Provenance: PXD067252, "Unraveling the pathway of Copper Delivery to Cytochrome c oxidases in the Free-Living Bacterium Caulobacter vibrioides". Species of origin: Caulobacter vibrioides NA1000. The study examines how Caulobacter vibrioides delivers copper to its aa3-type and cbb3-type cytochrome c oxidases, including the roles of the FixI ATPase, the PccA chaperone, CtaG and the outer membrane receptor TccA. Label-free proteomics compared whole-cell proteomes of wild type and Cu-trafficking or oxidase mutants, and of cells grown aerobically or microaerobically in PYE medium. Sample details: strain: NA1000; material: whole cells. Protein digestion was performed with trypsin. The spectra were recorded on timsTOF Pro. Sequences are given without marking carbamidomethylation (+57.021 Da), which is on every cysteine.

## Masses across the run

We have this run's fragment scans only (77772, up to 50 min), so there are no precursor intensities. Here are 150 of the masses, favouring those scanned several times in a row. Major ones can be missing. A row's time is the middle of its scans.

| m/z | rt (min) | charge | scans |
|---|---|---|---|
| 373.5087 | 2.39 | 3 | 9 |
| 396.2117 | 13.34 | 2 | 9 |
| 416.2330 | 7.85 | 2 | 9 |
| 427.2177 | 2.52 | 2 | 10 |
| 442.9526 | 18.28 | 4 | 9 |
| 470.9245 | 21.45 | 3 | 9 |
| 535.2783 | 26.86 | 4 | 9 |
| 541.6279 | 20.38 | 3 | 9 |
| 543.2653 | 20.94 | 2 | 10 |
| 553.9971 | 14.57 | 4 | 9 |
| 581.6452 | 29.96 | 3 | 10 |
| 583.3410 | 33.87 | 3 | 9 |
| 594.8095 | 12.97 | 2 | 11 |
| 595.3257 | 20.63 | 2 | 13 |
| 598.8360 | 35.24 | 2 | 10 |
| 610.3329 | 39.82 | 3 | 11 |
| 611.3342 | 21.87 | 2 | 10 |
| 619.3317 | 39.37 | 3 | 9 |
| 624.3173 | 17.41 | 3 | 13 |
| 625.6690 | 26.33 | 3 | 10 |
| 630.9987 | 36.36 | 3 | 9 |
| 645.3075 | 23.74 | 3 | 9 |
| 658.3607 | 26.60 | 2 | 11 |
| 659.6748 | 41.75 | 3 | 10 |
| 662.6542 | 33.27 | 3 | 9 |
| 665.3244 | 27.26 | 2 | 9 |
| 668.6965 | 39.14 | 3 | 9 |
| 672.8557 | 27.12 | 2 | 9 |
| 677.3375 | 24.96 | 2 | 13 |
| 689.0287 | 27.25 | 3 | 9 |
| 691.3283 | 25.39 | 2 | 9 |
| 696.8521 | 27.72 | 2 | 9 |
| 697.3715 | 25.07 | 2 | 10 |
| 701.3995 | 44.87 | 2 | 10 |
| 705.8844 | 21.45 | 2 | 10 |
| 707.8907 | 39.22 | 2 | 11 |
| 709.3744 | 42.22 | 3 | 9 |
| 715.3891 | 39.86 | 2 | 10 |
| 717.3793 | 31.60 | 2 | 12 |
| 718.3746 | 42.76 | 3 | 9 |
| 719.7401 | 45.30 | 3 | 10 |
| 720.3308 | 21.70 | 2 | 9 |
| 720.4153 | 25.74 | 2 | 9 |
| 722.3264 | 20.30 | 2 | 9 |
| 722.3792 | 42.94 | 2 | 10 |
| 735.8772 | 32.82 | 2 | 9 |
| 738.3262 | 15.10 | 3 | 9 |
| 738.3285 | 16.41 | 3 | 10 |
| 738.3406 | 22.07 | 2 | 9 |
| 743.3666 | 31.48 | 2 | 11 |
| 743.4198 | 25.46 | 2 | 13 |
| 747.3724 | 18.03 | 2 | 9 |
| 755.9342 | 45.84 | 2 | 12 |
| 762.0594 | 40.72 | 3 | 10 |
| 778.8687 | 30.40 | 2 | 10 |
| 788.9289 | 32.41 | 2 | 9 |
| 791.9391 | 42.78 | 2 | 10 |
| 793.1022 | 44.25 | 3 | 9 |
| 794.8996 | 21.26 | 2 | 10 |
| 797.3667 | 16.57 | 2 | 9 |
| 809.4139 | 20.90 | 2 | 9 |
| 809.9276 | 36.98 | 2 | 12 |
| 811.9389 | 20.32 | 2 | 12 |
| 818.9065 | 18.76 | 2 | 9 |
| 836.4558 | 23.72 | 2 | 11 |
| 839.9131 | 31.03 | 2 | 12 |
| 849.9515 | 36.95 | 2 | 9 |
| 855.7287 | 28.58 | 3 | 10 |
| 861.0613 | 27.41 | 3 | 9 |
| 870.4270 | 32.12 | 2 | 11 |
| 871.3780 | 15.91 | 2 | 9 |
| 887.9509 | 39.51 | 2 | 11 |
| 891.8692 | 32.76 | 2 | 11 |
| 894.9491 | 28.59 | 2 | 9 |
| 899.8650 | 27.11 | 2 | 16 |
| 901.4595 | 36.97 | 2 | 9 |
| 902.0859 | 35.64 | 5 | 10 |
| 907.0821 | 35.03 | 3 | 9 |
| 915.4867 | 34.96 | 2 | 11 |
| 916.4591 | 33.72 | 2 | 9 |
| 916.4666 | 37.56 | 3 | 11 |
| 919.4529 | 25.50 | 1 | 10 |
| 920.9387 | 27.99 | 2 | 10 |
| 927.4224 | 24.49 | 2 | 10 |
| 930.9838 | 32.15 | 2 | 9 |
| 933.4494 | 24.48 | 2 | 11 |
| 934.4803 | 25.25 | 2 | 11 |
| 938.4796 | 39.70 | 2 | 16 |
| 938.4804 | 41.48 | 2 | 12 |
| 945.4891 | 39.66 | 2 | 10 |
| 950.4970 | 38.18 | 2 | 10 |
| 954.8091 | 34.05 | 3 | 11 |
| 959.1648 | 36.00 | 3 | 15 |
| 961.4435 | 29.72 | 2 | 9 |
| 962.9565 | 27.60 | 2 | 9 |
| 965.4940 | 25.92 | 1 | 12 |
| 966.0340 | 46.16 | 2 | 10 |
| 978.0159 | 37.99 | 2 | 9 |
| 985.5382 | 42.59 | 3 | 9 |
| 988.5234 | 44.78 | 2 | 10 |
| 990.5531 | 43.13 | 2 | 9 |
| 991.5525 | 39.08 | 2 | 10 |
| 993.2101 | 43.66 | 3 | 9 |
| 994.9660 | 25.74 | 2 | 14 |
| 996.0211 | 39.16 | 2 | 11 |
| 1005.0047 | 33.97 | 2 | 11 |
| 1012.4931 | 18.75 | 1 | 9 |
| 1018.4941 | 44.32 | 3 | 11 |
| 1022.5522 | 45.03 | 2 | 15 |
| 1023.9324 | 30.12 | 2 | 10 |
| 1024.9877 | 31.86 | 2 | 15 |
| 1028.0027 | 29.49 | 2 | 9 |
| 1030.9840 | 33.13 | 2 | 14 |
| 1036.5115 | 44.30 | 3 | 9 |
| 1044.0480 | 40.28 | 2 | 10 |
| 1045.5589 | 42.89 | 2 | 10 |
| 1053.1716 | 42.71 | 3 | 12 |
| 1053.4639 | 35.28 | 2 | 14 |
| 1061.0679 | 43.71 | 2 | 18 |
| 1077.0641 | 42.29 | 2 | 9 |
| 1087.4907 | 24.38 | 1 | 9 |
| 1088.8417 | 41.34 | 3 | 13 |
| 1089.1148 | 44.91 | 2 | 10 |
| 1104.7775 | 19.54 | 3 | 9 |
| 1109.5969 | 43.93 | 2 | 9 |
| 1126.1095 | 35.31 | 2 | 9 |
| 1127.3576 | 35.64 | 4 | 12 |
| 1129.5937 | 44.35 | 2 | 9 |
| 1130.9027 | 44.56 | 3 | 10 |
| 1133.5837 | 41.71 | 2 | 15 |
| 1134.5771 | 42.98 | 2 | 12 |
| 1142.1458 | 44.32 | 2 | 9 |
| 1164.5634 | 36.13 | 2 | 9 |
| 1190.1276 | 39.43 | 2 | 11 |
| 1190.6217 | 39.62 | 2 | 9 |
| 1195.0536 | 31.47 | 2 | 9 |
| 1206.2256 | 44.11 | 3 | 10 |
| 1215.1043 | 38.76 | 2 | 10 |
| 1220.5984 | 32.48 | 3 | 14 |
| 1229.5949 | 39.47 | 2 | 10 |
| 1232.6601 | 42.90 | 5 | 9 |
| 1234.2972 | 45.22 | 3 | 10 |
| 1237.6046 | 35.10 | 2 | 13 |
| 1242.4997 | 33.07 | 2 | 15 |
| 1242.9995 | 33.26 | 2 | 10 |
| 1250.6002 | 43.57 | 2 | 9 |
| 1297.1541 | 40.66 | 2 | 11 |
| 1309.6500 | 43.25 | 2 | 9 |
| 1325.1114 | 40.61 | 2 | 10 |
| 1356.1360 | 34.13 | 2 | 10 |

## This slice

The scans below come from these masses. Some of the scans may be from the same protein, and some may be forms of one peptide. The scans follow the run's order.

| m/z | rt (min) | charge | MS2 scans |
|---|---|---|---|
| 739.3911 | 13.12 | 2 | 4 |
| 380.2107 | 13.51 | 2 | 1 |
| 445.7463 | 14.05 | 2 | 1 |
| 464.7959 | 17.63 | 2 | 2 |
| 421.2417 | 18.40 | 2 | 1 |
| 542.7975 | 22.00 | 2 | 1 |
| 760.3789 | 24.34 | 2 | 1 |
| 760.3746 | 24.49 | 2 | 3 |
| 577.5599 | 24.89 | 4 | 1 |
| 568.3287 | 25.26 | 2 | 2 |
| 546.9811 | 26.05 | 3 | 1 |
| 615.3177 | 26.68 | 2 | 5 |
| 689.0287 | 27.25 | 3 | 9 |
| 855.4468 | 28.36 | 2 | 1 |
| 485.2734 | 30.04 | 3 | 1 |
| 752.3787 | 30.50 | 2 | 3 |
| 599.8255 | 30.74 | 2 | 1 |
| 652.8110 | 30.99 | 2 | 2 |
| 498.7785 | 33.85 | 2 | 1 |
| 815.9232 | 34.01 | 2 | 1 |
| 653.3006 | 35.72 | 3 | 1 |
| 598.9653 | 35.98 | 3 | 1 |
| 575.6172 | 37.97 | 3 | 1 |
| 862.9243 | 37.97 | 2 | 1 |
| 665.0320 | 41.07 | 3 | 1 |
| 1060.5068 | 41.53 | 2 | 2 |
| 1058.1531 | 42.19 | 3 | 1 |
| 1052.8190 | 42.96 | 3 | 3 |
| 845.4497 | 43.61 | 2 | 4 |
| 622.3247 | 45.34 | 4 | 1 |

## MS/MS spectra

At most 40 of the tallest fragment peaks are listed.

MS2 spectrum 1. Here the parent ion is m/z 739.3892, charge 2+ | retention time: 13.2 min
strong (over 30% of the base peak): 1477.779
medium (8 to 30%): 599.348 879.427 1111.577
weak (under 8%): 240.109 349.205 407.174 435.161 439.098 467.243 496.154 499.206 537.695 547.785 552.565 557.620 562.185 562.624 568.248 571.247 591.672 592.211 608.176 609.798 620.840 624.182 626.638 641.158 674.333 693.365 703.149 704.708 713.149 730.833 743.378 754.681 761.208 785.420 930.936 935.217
Likeliest peptide: HTKPTQADPQGGIK 90%
Source protein: Large ribosomal subunit protein uL24 (rplX, B8H4E5)
Explained peaks: 349.205 b3-H2O | 547.785 y11-NH3++ | 599.348 y6 | 609.798 b12++ | 693.365 b6 | 785.420 y8 | 879.427 b8 | 1111.577 y11 | 1477.779 precursor

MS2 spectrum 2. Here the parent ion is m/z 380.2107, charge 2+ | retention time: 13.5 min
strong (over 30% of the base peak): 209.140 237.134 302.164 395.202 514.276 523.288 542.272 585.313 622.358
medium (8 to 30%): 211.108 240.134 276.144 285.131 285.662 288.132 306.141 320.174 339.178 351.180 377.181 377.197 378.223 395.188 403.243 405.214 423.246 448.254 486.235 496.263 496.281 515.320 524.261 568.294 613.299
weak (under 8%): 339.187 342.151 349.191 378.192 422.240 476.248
Likeliest peptide: HVTGFAK 99%
Source protein: Ferritin-like superfamily protein (CCNA_03593, A0A0H3CDI1)
Explained peaks: 209.140 a2 | 237.134 b2 | 320.174 b3-H2O | 377.181 internal TGFA | 377.197 b4-H2O | 395.202 b4 | 405.214 y4-NH3 | 422.240 y4 | 514.276 a5 | 523.288 y5 | 524.261 b5-H2O | 542.272 b5 | 585.313 a6 | 613.299 b6 | 622.358 y6

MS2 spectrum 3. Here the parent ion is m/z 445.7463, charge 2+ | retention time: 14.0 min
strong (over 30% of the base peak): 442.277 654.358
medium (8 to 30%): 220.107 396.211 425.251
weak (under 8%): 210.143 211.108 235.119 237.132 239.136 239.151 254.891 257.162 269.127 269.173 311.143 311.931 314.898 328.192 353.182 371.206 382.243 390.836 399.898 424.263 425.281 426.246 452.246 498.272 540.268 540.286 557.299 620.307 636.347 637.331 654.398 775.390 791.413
Likeliest peptide: VHPDPAVR 99%
Source protein: 3-methylmercaptopropionyl-CoA dehydrogenase (CCNA_00078, A0A0H3C3Q3)
Explained peaks: 235.119 internal HP | 237.132 b2 | 257.162 y2-NH3 | 328.192 y3-NH3 | 396.211 y7++ | 424.263 y4-H2O | 425.251 y4-NH3 | 442.277 y4 | 540.286 y5-NH3 | 557.299 y5 | 636.347 y6-H2O | 637.331 y6-NH3 | 654.358 y6 | 791.413 y7

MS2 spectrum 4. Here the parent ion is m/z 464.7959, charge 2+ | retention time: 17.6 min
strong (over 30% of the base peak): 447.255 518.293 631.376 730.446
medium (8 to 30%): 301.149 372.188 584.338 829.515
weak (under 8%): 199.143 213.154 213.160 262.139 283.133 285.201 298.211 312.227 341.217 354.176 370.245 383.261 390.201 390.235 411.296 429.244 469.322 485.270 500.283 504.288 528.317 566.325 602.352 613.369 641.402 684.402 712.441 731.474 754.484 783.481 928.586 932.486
Likeliest peptide: VVVLAGKDK 99%
Source protein: Large ribosomal subunit protein uL24 (rplX, B8H4E5)
Explained peaks: 199.143 b2 | 213.160 internal VL | 262.139 y2 | 298.211 b3 | 301.149 internal GKD | 312.227 internal VVL | 341.217 internal VLAG | 370.245 internal LAGK | 372.188 internal AGKD | 383.261 internal VVLA | 390.235 y3 | 411.296 b4 | 429.244 y4-H2O | 447.255 y4 | 500.283 y5-H2O | 518.293 y5 | 613.369 y6-H2O | 631.376 y6 | 712.441 y7-H2O | 730.446 y7 | 829.515 y8 | 928.586 precursor

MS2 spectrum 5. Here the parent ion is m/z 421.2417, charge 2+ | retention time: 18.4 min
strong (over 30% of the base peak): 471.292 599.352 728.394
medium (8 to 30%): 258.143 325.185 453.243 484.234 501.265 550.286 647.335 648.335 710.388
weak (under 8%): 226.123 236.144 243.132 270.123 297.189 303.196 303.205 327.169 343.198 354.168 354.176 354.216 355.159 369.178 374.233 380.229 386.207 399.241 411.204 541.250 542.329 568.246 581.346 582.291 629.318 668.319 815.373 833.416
Likeliest peptide: IEGAPAGVK 99%
Source protein: 3-methylmercaptopropionyl-CoA dehydrogenase (CCNA_00078, A0A0H3C3Q3)
Explained peaks: 243.132 b2 | 303.205 y3 | 325.185 internal PAGV | 355.159 internal EGAP | 471.292 y5 | 542.329 y6 | 599.352 y7 | 710.388 y8-H2O | 728.394 y8

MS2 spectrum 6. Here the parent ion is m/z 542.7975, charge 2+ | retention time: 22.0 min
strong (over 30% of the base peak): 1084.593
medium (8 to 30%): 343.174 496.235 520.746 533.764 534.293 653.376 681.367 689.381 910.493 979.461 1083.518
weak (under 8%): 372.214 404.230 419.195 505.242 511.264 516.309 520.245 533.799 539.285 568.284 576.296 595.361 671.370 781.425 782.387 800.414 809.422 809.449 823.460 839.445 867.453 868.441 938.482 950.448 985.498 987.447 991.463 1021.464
Likeliest peptide: EGRPAGIWAK 99%
Source protein: Polyphosphate kinase (ppk1, A0A0H3C7E3)
Explained peaks: 343.174 b3 | 404.230 y3 | 511.264 b5 | 533.799 precursor-H2O++ | 534.293 precursor-NH3++ | 568.284 b6 | 653.376 a7 | 681.367 b7 | 867.453 b8 | 910.493 a9 | 938.482 b9 | 1084.593 precursor

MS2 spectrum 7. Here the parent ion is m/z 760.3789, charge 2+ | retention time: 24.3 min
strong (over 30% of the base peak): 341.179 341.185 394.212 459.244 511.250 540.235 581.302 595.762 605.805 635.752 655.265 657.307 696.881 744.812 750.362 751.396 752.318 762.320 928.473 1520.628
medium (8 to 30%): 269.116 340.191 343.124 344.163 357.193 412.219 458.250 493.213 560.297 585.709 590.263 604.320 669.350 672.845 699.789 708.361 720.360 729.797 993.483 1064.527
Likeliest peptide: INASAAELM(ox)AEQQK 60%
Source protein: Polyphosphate kinase (ppk1, A0A0H3C7E3), if the peptide is right
Explained peaks: 511.250 b6-NH3 | 657.307 b7 | 928.473 y8-CH4SO

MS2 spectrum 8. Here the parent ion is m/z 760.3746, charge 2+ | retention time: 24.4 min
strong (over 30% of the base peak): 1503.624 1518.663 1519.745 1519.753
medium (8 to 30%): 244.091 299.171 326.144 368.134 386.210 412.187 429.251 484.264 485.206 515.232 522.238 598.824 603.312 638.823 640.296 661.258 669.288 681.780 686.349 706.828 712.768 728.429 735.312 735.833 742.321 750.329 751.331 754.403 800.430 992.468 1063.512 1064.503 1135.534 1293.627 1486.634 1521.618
Likeliest peptide: INASAAELM(ox)AEQQK 90%
Source protein: Polyphosphate kinase (ppk1, A0A0H3C7E3)
Explained peaks: 299.171 b3 | 386.210 b4 | 603.312 y5 | 640.296 b7-NH3 | 686.349 y6-CH4SO | 992.468 y8 | 1063.512 y9 | 1519.745 precursor

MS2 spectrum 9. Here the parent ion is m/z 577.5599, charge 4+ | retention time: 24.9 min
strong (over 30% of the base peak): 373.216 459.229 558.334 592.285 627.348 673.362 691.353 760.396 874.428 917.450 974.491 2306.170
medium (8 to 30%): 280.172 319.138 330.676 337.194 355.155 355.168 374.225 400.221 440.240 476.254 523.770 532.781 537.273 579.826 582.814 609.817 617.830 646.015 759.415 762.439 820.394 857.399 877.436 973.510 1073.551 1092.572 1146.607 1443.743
Likeliest peptide: NKEAALHVSNVAVVDSN(deam)GKPTR 85%
Source protein: Large ribosomal subunit protein uL24 (rplX, B8H4E5)
Explained peaks: 355.155 b3-NH3 | 373.216 y3 | 400.221 internal KEAA | 523.770 b10-H2O++ | 532.781 b10++ | 537.273 y10++ | 558.334 y5 | 617.830 b12++ | 627.348 b6 | 646.015 y19+++ | 673.362 y6 | 760.396 y7 | 857.399 y8-H2O | 974.491 y9 | 1073.551 y10 | 1146.607 b11-NH3

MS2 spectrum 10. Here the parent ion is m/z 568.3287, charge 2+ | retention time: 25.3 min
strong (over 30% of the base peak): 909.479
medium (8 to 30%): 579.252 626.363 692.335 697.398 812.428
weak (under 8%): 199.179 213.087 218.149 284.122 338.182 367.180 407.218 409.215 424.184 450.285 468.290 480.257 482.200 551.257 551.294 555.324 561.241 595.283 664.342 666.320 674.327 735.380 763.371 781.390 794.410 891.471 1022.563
Likeliest peptide: ILPDAASHLAK 99%
Source protein: 3-methylmercaptopropionyl-CoA dehydrogenase (CCNA_00078, A0A0H3C3Q3)
Explained peaks: 199.179 a2 | 213.087 internal PD | 218.149 y2 | 284.122 internal PDA | 338.182 internal SHL | 450.285 y4-H2O | 468.290 y4 | 555.324 y5 | 579.252 internal PDAASH | 626.363 y6 | 697.398 y7 | 794.410 y8-H2O | 812.428 y8 | 891.471 y9-H2O | 909.479 y9 | 1022.563 y10

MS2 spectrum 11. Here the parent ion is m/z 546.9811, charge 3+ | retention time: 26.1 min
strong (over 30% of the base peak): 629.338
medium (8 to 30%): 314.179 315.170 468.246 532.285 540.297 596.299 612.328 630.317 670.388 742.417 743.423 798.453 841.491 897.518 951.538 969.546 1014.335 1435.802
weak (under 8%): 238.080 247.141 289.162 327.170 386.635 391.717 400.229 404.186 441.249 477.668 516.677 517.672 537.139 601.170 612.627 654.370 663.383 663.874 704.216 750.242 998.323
Likeliest peptide: GKQGSVLQVLPKDNR 99%
Source protein: Large ribosomal subunit protein uL24 (rplX, B8H4E5)
Explained peaks: 289.162 y2 | 314.179 b3 | 315.170 y5++ | 404.186 y3 | 532.285 y4 | 629.338 y5 | 654.370 y12-H2O++ | 663.383 y12++ | 670.388 b7 | 742.417 y6 | 798.453 b8 | 841.491 y7 | 897.518 b9 | 951.538 y8-H2O | 969.546 y8 | 1435.802 y13-H2O

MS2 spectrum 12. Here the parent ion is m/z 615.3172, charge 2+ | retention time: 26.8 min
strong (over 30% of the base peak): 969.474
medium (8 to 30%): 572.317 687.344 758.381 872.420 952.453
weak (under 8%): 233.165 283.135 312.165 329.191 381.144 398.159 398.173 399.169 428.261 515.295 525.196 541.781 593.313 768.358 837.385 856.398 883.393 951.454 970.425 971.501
Likeliest peptide: FIPNADGSVGPR 99%
Source protein: 3-methylmercaptopropionyl-CoA dehydrogenase (CCNA_00078, A0A0H3C3Q3)
Explained peaks: 233.165 a2 | 312.165 y3-NH3 | 329.191 y3 | 428.261 y4 | 515.295 y5 | 541.781 y11++ | 572.317 y6 | 687.344 y7 | 758.381 y8 | 872.420 y9 | 951.454 y10-H2O | 952.453 y10-NH3 | 969.474 y10

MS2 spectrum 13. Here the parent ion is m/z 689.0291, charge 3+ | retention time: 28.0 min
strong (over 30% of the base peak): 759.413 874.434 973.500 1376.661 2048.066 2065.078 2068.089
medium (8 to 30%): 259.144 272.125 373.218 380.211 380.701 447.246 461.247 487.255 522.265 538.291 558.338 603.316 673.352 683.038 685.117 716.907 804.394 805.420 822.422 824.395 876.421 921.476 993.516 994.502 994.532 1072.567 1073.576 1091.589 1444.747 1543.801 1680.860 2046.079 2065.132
Likeliest peptide: EAALHVSNVAVVDSNGKPTR with an M+1 precursor 80%
Source protein: Large ribosomal subunit protein uL24 (rplX, B8H4E5), if the peptide is right
Explained peaks: 259.144 y2-NH3 | 272.125 b3 | 373.218 y3 | 380.211 y7++ | 461.247 b9++ | 487.255 y9++ | 522.265 b5 | 558.338 y5 | 603.316 b6-H2O | 759.413 y7 | 804.394 b8-H2O | 822.422 b8 | 874.434 y8 | 921.476 b9 | 973.500 y9 | 1072.567 y10 | 1073.576 b11-H2O | 1091.589 b11

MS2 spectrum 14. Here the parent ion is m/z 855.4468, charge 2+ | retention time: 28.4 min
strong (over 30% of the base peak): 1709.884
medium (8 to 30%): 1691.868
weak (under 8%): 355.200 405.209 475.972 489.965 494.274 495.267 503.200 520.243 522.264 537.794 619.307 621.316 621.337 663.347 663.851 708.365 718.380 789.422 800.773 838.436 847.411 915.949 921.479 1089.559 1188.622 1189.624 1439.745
Likeliest peptide: EAALHVSNVAVVDSNGK 99%
Source protein: Large ribosomal subunit protein uL24 (rplX, B8H4E5)
Explained peaks: 405.209 y4 | 494.274 a5 | 503.200 y5-NH3 | 520.243 y5 | 522.264 b5 | 619.307 y6 | 621.337 b6 | 663.347 y13++ | 663.851 y13++ iso1 | 708.365 b7 | 718.380 y7 | 789.422 y8 | 921.479 b9 | 1089.559 y11 | 1188.622 y12 | 1189.624 y12 iso1 | 1709.884 precursor

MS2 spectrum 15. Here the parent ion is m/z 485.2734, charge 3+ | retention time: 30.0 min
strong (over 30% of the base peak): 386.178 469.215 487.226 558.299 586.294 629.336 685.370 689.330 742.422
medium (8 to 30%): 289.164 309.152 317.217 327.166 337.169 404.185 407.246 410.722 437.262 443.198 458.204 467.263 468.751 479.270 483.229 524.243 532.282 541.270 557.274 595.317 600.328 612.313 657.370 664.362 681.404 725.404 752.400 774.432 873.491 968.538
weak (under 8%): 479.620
Compared with scan 11, this peptide measures about 185.12 Da lighter. Recurring here: that scan's y2, y3, y4, y5 and y6.
Likeliest peptide: QGSVLQVLPKDNR 90%
Source protein: Large ribosomal subunit protein uL24 (rplX, B8H4E5)
Explained peaks: 289.164 y2 | 386.178 y3-H2O | 404.185 y3 | 467.263 b5-H2O | 479.270 precursor-H2O+++ | 532.282 y4 | 595.317 b6-H2O | 612.313 y5-NH3 | 629.336 y5 | 725.404 y6-NH3 | 742.422 y6

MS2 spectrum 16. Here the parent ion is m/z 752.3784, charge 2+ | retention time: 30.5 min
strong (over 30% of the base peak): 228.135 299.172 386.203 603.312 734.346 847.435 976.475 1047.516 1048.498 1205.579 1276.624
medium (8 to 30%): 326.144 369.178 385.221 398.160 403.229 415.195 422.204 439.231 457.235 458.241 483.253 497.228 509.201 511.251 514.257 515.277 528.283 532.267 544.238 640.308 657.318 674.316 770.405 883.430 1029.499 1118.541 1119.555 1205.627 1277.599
Relative to scan 8, the neutral mass is about 15.99 Da lighter. Recurring here: scan 8's b3, b4 and y5. Shifted by that mass: scan 8's y8 to 976.475, y9 to 1047.516.
Likeliest peptide: INASAAELMAEQQK 99%
Source protein: Polyphosphate kinase (ppk1, A0A0H3C7E3)
Explained peaks: 228.135 b2 | 299.172 b3 | 369.178 b4-NH3 | 385.221 y3-H2O | 386.203 b4 | 403.229 y3 | 439.231 b5-H2O | 457.235 b5 | 511.251 b6-NH3 | 514.257 y4-H2O | 528.283 b6 | 532.267 y4 | 603.312 y5 | 657.318 b7 | 734.346 y6 | 770.405 b8 | 847.435 y7 | 883.430 b9-H2O | 976.475 y8 | 1029.499 y9-H2O | 1047.516 y9 | 1118.541 y10 | 1205.579 y11 | 1276.624 y12

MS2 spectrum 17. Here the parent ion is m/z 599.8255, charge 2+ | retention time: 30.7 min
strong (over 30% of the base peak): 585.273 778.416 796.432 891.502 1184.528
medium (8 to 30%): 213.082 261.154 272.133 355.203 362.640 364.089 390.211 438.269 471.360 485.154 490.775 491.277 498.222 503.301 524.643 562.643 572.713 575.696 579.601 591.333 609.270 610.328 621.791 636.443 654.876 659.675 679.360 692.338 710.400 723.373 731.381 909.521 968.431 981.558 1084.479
Likeliest peptide: DRPVAAVSIAAE 99%
Source protein: Ferritin-like superfamily protein (CCNA_03593, A0A0H3CDI1)
Explained peaks: 272.133 b2 | 355.203 b7++ | 390.211 b8-NH3++ | 438.269 internal PVAAV | 490.775 b10++ | 491.277 b10++ iso1 | 610.328 b6 | 731.381 y8 | 778.416 b8-H2O | 796.432 b8 | 891.502 b9-H2O | 909.521 b9

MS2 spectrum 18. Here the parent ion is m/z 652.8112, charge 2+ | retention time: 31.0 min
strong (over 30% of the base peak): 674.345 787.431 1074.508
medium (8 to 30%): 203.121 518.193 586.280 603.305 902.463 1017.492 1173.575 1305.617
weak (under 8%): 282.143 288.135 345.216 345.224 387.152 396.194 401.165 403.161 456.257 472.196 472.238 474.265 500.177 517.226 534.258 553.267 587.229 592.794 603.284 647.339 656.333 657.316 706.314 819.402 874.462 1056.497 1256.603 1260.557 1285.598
Likeliest peptide: MVGDDIAEEGIR 99%
Source protein: Ferritin-like superfamily protein (CCNA_03593, A0A0H3CDI1)
Explained peaks: 203.121 a2 | 288.135 b3 | 345.224 y3 | 387.152 internal VGDD | 401.165 internal GDDI | 403.161 b4 | 456.257 y4-H2O | 474.265 y4 | 500.177 b5-H2O | 518.193 b5 | 586.280 y5-NH3 | 603.305 y5 | 656.333 y6-H2O | 657.316 y6-NH3 | 674.345 y6 | 787.431 y7 | 902.463 y8 | 1017.492 y9 | 1056.497 y10-H2O | 1074.508 y10 | 1173.575 y11

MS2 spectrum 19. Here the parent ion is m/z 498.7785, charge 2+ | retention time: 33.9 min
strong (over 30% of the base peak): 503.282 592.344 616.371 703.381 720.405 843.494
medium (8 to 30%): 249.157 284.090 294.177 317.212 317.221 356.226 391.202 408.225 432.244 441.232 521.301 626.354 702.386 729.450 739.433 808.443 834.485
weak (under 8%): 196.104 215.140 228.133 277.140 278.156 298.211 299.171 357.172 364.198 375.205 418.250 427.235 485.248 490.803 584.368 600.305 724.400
Likeliest peptide: YLQAINFK 99%
Source protein: Ferritin-like superfamily protein (CCNA_03593, A0A0H3CDI1)
Explained peaks: 228.133 internal IN | 249.157 a2 | 294.177 y2 | 299.171 internal AIN | 375.205 internal INF | 391.202 y3-NH3 | 408.225 y3 | 521.301 y4 | 592.344 y5 | 703.381 b6 | 720.405 y6

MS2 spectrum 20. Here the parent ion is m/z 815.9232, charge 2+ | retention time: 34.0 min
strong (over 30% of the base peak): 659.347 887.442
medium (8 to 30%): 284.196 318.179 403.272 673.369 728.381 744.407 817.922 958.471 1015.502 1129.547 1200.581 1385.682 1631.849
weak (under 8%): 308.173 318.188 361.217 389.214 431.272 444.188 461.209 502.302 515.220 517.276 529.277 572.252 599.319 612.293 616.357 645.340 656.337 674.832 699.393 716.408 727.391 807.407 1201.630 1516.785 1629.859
Likeliest peptide: IVAFANGAPMPSAQTR 90%
Source protein: Polyphosphate kinase (ppk1, A0A0H3C7E3)
Explained peaks: 284.196 b3 | 318.179 internal VAF | 403.272 a4 | 431.272 b4 | 502.302 b5 | 599.319 b6-NH3 | 616.357 b6 | 656.337 b7-NH3 | 659.347 y6 | 673.369 b7 | 716.408 a8 | 744.407 b8 | 807.407 precursor-NH3++ | 887.442 y8 | 958.471 y9 | 1015.502 y10 | 1129.547 y11 | 1200.581 y12

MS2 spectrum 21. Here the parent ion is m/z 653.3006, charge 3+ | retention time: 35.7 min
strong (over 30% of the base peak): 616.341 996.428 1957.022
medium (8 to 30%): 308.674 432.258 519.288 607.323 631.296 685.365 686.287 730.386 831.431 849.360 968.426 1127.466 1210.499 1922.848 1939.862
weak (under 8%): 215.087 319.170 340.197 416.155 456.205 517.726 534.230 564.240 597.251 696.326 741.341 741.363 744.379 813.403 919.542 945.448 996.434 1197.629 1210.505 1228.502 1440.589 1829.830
Likeliest peptide: GAFSAHDYFMTNPSLSGR 99%
Source protein: Polyphosphate kinase (ppk1, A0A0H3C7E3)
Explained peaks: 308.674 y6++ | 319.170 y3 | 416.155 internal HDY | 432.258 y4 | 519.288 y5 | 564.240 b10++ | 616.341 y6 | 686.287 b7 | 730.386 y7 | 831.431 y8 | 849.360 b8 | 945.448 y9-NH3 | 968.426 a9 | 996.428 b9 | 1127.466 b10 | 1210.499 b11-H2O | 1228.502 b11 | 1829.830 y16

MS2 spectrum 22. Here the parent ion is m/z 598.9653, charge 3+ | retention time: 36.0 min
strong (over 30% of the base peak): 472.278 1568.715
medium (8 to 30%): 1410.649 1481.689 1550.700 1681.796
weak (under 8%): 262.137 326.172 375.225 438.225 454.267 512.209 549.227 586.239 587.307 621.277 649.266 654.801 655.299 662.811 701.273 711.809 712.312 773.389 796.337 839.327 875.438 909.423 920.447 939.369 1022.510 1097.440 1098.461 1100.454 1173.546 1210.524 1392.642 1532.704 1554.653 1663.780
Likeliest peptide: IISATHDHFWDPLDK 99%
Source protein: Ferritin-like superfamily protein (CCNA_03593, A0A0H3CDI1)
Explained peaks: 262.137 y2 | 326.172 internal DPL | 375.225 y3 | 438.225 b8++ | 454.267 y4-H2O | 472.278 y4 | 586.239 internal DHFW | 587.307 y5 | 655.299 y10++ | 773.389 y6 | 875.438 b8 | 920.447 y7 | 1022.510 b9 | 1392.642 y11-H2O | 1410.649 y11 | 1481.689 y12 | 1550.700 y13-H2O | 1568.715 y13 | 1663.780 y14-H2O | 1681.796 y14

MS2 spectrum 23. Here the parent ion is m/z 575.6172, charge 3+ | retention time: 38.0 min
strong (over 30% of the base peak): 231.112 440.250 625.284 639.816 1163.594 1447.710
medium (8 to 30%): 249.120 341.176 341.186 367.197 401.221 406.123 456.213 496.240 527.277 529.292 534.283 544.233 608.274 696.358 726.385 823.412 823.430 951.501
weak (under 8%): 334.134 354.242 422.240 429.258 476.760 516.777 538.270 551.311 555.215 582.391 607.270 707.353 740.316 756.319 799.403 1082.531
Likeliest peptide: EFGLDPDKVVEEYGK 99%
Source protein: Ferritin-like superfamily protein (CCNA_03593, A0A0H3CDI1)
Explained peaks: 249.120 a2 | 334.134 b3 | 367.197 y3 | 440.250 internal PDKV | 496.240 y4 | 544.233 b5-H2O | 607.270 y5-H2O | 625.284 y5 | 639.816 y11++ | 696.358 y12++ | 756.319 b7-H2O | 823.412 y7 | 951.501 y8 | 1082.531 b10-H2O | 1163.594 y10

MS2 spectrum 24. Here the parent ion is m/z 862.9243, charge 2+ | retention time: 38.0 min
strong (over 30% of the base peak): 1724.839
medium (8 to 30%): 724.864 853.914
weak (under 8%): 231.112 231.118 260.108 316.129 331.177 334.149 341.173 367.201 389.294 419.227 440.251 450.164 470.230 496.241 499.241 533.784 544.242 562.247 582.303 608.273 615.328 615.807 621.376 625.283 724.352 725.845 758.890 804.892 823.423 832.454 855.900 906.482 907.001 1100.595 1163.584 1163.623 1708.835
The same neutral mass as scan 23, in a different charge state and at about the same time. Recurring here: scan 23's y3, y4, y5, y7 and y10.
Likeliest peptide: EFGLDPDKVVEEYGK 99%
Source protein: Ferritin-like superfamily protein (CCNA_03593, A0A0H3CDI1)
Explained peaks: 316.129 b3-H2O | 367.201 y3 | 440.251 internal PDKV | 496.241 y4 | 533.784 y9++ | 544.242 b5-H2O | 562.247 b5 | 582.303 y10++ | 625.283 y5 | 724.352 y6 | 724.864 y13++ | 823.423 y7 | 853.914 precursor-H2O++ | 1163.584 y10 | 1724.839 precursor

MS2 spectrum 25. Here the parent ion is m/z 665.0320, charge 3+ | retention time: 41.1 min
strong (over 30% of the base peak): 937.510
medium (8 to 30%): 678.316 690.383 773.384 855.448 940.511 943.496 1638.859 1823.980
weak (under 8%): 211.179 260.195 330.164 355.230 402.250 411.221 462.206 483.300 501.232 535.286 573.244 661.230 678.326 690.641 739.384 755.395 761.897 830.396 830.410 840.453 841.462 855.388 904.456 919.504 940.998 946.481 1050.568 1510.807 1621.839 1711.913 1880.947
Likeliest peptide: LGLAQMSELIPPDRPDLK 99%
Source protein: Polyphosphate kinase (ppk1, A0A0H3C7E3)
Explained peaks: 260.195 y2 | 355.230 b4 | 483.300 b5 | 678.326 internal PPDRPD | 690.383 y12++ | 830.410 b8 | 840.453 y7 | 855.448 y15++ | 919.504 y8-H2O | 937.510 y8 | 940.511 y17++ | 943.496 b9 | 1510.807 y13 | 1621.839 y14-NH3 | 1638.859 y14

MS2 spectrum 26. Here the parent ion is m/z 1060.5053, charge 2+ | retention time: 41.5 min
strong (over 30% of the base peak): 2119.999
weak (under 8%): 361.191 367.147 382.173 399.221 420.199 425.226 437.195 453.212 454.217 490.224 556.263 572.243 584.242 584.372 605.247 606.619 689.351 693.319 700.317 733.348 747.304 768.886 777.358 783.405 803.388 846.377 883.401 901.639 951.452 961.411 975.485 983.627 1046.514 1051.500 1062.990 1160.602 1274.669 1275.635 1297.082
Likeliest peptide: AFYAMYVDLAELKDEGER 99%
Source protein: Ferritin-like superfamily protein (CCNA_03593, A0A0H3CDI1)
Explained peaks: 382.173 b3 | 453.212 b4 | 490.224 y4 | 605.247 y5 | 733.348 y6 | 747.304 b6 | 768.886 y13++ | 846.377 b7 | 951.452 y16++ | 961.411 b8 | 975.485 y8 | 1046.514 y9 | 1051.500 precursor-H2O++ | 2119.999 precursor

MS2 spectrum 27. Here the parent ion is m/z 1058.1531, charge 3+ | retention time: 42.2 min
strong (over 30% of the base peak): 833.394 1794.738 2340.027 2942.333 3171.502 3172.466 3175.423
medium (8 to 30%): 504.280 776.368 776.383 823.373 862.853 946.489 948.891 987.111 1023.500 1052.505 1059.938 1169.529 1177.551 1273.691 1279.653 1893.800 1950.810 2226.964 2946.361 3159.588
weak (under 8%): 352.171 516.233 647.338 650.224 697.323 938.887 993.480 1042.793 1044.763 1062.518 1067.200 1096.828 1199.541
Likeliest peptide: M(ox)GIHGNATCVMQYDEAVGYLIGEENSGLK 45%; MGIHGNATCVM(ox)QYDEAVGYLIGEENSGLK 45%
Source protein: 3-methylmercaptopropionyl-CoA dehydrogenase (CCNA_00078, A0A0H3C3Q3)
Explained peaks for the leading candidate: 647.338 y6 | 697.323 b7 | 776.383 y7 | 833.394 y8 | 938.887 b17-NH3++ | 946.489 y9 | 1279.653 y12 | 1794.738 b16 | 1893.800 b17 | 1950.810 b18 | 2226.964 b20 | 2340.027 b21 | 3172.466 precursor

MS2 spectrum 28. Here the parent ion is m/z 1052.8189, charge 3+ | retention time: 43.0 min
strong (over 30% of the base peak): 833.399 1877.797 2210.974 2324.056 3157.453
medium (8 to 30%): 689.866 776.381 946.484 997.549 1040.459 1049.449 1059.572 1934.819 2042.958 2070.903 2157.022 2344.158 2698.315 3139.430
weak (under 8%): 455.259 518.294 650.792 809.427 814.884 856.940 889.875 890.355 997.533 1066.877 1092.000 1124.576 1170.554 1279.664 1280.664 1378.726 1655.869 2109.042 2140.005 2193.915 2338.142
Likeliest peptide: MGIHGNATCVMQYDEAVGYLIGEENSGLK 90%
Source protein: 3-methylmercaptopropionyl-CoA dehydrogenase (CCNA_00078, A0A0H3C3Q3)
Explained peaks: 518.294 y5 | 689.866 y13++ | 776.381 y7 | 833.399 y8 | 889.875 b16++ | 946.484 y9 | 1049.449 b19++ | 1059.572 y10 | 1279.664 y12 | 1280.664 y12 iso1 | 1378.726 y13 | 1877.797 b17 | 1934.819 b18 | 2210.974 b20 | 2324.056 b21
Apparently also in the isolation window: VNLQPADAPAFETSGPFGDQIPAGGDNLVVR, charge 3, m/z 1051.53; its peaks: 997.549 y10 | 1124.576 b11 | 2042.958 b20 | 2344.158 y23 | 2698.315 y27

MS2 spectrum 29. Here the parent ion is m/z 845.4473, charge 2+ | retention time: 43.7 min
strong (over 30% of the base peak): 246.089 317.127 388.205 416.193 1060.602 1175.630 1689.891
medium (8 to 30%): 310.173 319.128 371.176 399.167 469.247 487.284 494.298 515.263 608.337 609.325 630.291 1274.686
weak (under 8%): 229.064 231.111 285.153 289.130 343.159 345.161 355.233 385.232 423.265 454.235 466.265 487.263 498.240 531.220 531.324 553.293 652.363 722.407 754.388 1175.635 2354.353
Likeliest peptide: MNAVVDPQIIDALYK 98%
Source protein: Polyphosphate kinase (ppk1, A0A0H3C7E3)
Explained peaks: 229.064 b2-NH3 | 246.089 b2 | 285.153 internal NAV | 289.130 a3 | 310.173 y2 | 317.127 b3 | 355.233 internal QII | 399.167 b4-NH3 | 416.193 b4 | 423.265 y3 | 494.298 y4 | 498.240 b5-NH3 | 515.263 b5 | 609.325 y5 | 630.291 b6 | 722.407 y6 | 1060.602 y9 | 1175.630 y10 | 1274.686 y11 | 1689.891 precursor

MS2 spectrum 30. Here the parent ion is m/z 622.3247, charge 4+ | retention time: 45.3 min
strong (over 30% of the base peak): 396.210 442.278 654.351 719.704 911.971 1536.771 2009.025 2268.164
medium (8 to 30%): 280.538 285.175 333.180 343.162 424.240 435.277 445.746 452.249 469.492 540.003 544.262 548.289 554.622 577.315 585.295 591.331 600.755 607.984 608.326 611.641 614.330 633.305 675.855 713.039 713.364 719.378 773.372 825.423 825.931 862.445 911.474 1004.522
Against scan 3, this peptide measures about 1595.79 Da heavier. Shared peaks include scan 3's y4, y6 and y7++.
Likeliest peptide: AFLFWTALHGDLSHVHPDPAVR 90%
Source protein: 3-methylmercaptopropionyl-CoA dehydrogenase (CCNA_00078, A0A0H3C3Q3)
Explained peaks: 396.210 y7++ | 442.278 y4 | 445.746 y8++ | 548.289 internal LFWT | 607.984 y17+++ | 611.641 b16+++ | 614.330 y11++ | 654.351 y6 | 825.423 y15++ | 911.474 y17++ | 1004.522 y18++ | 1536.771 y14 | 2268.164 y20

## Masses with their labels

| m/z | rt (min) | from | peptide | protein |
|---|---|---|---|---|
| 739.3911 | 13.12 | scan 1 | HTKPTQADPQGGIK | rplX |
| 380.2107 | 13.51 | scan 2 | HVTGFAK | Ferritin-like superfamily protein (A0A0H3CDI1) |
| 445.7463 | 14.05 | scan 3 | VHPDPAVR | 3-methylmercaptopropionyl-CoA dehydrogenase (A0A0H3C3Q3) |
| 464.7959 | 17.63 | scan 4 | VVVLAGKDK | rplX |
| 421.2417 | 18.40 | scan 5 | IEGAPAGVK | 3-methylmercaptopropionyl-CoA dehydrogenase (A0A0H3C3Q3) |
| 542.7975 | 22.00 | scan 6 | EGRPAGIWAK | ppk1 |
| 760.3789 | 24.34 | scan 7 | INASAAELM(ox)AEQQK (uncertain) | ppk1, if the peptide is right |
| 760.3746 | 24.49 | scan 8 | INASAAELM(ox)AEQQK | ppk1 |
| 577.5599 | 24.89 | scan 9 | NKEAALHVSNVAVVDSN(deam)GKPTR | rplX |
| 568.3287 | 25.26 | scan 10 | ILPDAASHLAK | 3-methylmercaptopropionyl-CoA dehydrogenase (A0A0H3C3Q3) |
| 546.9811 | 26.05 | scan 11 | GKQGSVLQVLPKDNR | rplX |
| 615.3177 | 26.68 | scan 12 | FIPNADGSVGPR | 3-methylmercaptopropionyl-CoA dehydrogenase (A0A0H3C3Q3) |
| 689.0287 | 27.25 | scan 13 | EAALHVSNVAVVDSNGKPTR with an M+1 precursor (uncertain) | rplX, if the peptide is right |
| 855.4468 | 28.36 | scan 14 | EAALHVSNVAVVDSNGK | rplX |
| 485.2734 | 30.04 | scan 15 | QGSVLQVLPKDNR | rplX |
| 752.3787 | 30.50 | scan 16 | INASAAELMAEQQK | ppk1 |
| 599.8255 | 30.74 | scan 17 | DRPVAAVSIAAE | Ferritin-like superfamily protein (A0A0H3CDI1) |
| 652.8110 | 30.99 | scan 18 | MVGDDIAEEGIR | Ferritin-like superfamily protein (A0A0H3CDI1) |
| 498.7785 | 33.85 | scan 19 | YLQAINFK | Ferritin-like superfamily protein (A0A0H3CDI1) |
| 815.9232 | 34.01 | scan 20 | IVAFANGAPMPSAQTR | ppk1 |
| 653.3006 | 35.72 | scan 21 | GAFSAHDYFMTNPSLSGR | ppk1 |
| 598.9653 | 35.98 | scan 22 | IISATHDHFWDPLDK | Ferritin-like superfamily protein (A0A0H3CDI1) |
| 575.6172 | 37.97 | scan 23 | EFGLDPDKVVEEYGK | Ferritin-like superfamily protein (A0A0H3CDI1) |
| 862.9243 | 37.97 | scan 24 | EFGLDPDKVVEEYGK | Ferritin-like superfamily protein (A0A0H3CDI1) |
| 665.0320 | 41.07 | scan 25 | LGLAQMSELIPPDRPDLK | ppk1 |
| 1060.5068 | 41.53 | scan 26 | AFYAMYVDLAELKDEGER | Ferritin-like superfamily protein (A0A0H3CDI1) |
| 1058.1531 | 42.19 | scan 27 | M(ox)GIHGNATCVMQYDEAVGYLIGEENSGLK (site uncertain) | 3-methylmercaptopropionyl-CoA dehydrogenase (A0A0H3C3Q3) |
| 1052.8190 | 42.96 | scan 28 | MGIHGNATCVMQYDEAVGYLIGEENSGLK | 3-methylmercaptopropionyl-CoA dehydrogenase (A0A0H3C3Q3) |
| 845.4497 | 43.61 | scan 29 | MNAVVDPQIIDALYK | ppk1 |
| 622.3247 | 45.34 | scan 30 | AFLFWTALHGDLSHVHPDPAVR | 3-methylmercaptopropionyl-CoA dehydrogenase (A0A0H3C3Q3) |

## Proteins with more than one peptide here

- Scans 1, 4, 9, 11, 14 and 15: 6 peptides of Large ribosomal subunit protein uL24 (rplX, B8H4E5). These scans cover residues 11-34 and 46-81 of its 104 residues. Scan 13 may belong here too.
- Scans 2, 17, 18, 19, 22, 23, 24 and 26: 7 peptides of Ferritin-like superfamily protein (CCNA_03593, A0A0H3CDI1). These scans cover residues 39-53, 145-151, 275-289 and 326-375 of its 375 residues.
- Scans 3, 5, 10, 12, 27, 28 and 30: 6 peptides of 3-methylmercaptopropionyl-CoA dehydrogenase (CCNA_00078, A0A0H3C3Q3). These scans cover residues 217-225, 235-246, 259-287, 363-384 and 571-581 of its 597 residues.
- Scans 6, 8, 16, 20, 21, 25 and 29: 6 peptides of Polyphosphate kinase (ppk1, A0A0H3C7E3). These scans cover residues 108-121, 321-338, 552-576, 620-635 and 701-718 of its 738 residues. Scan 7 may belong here too.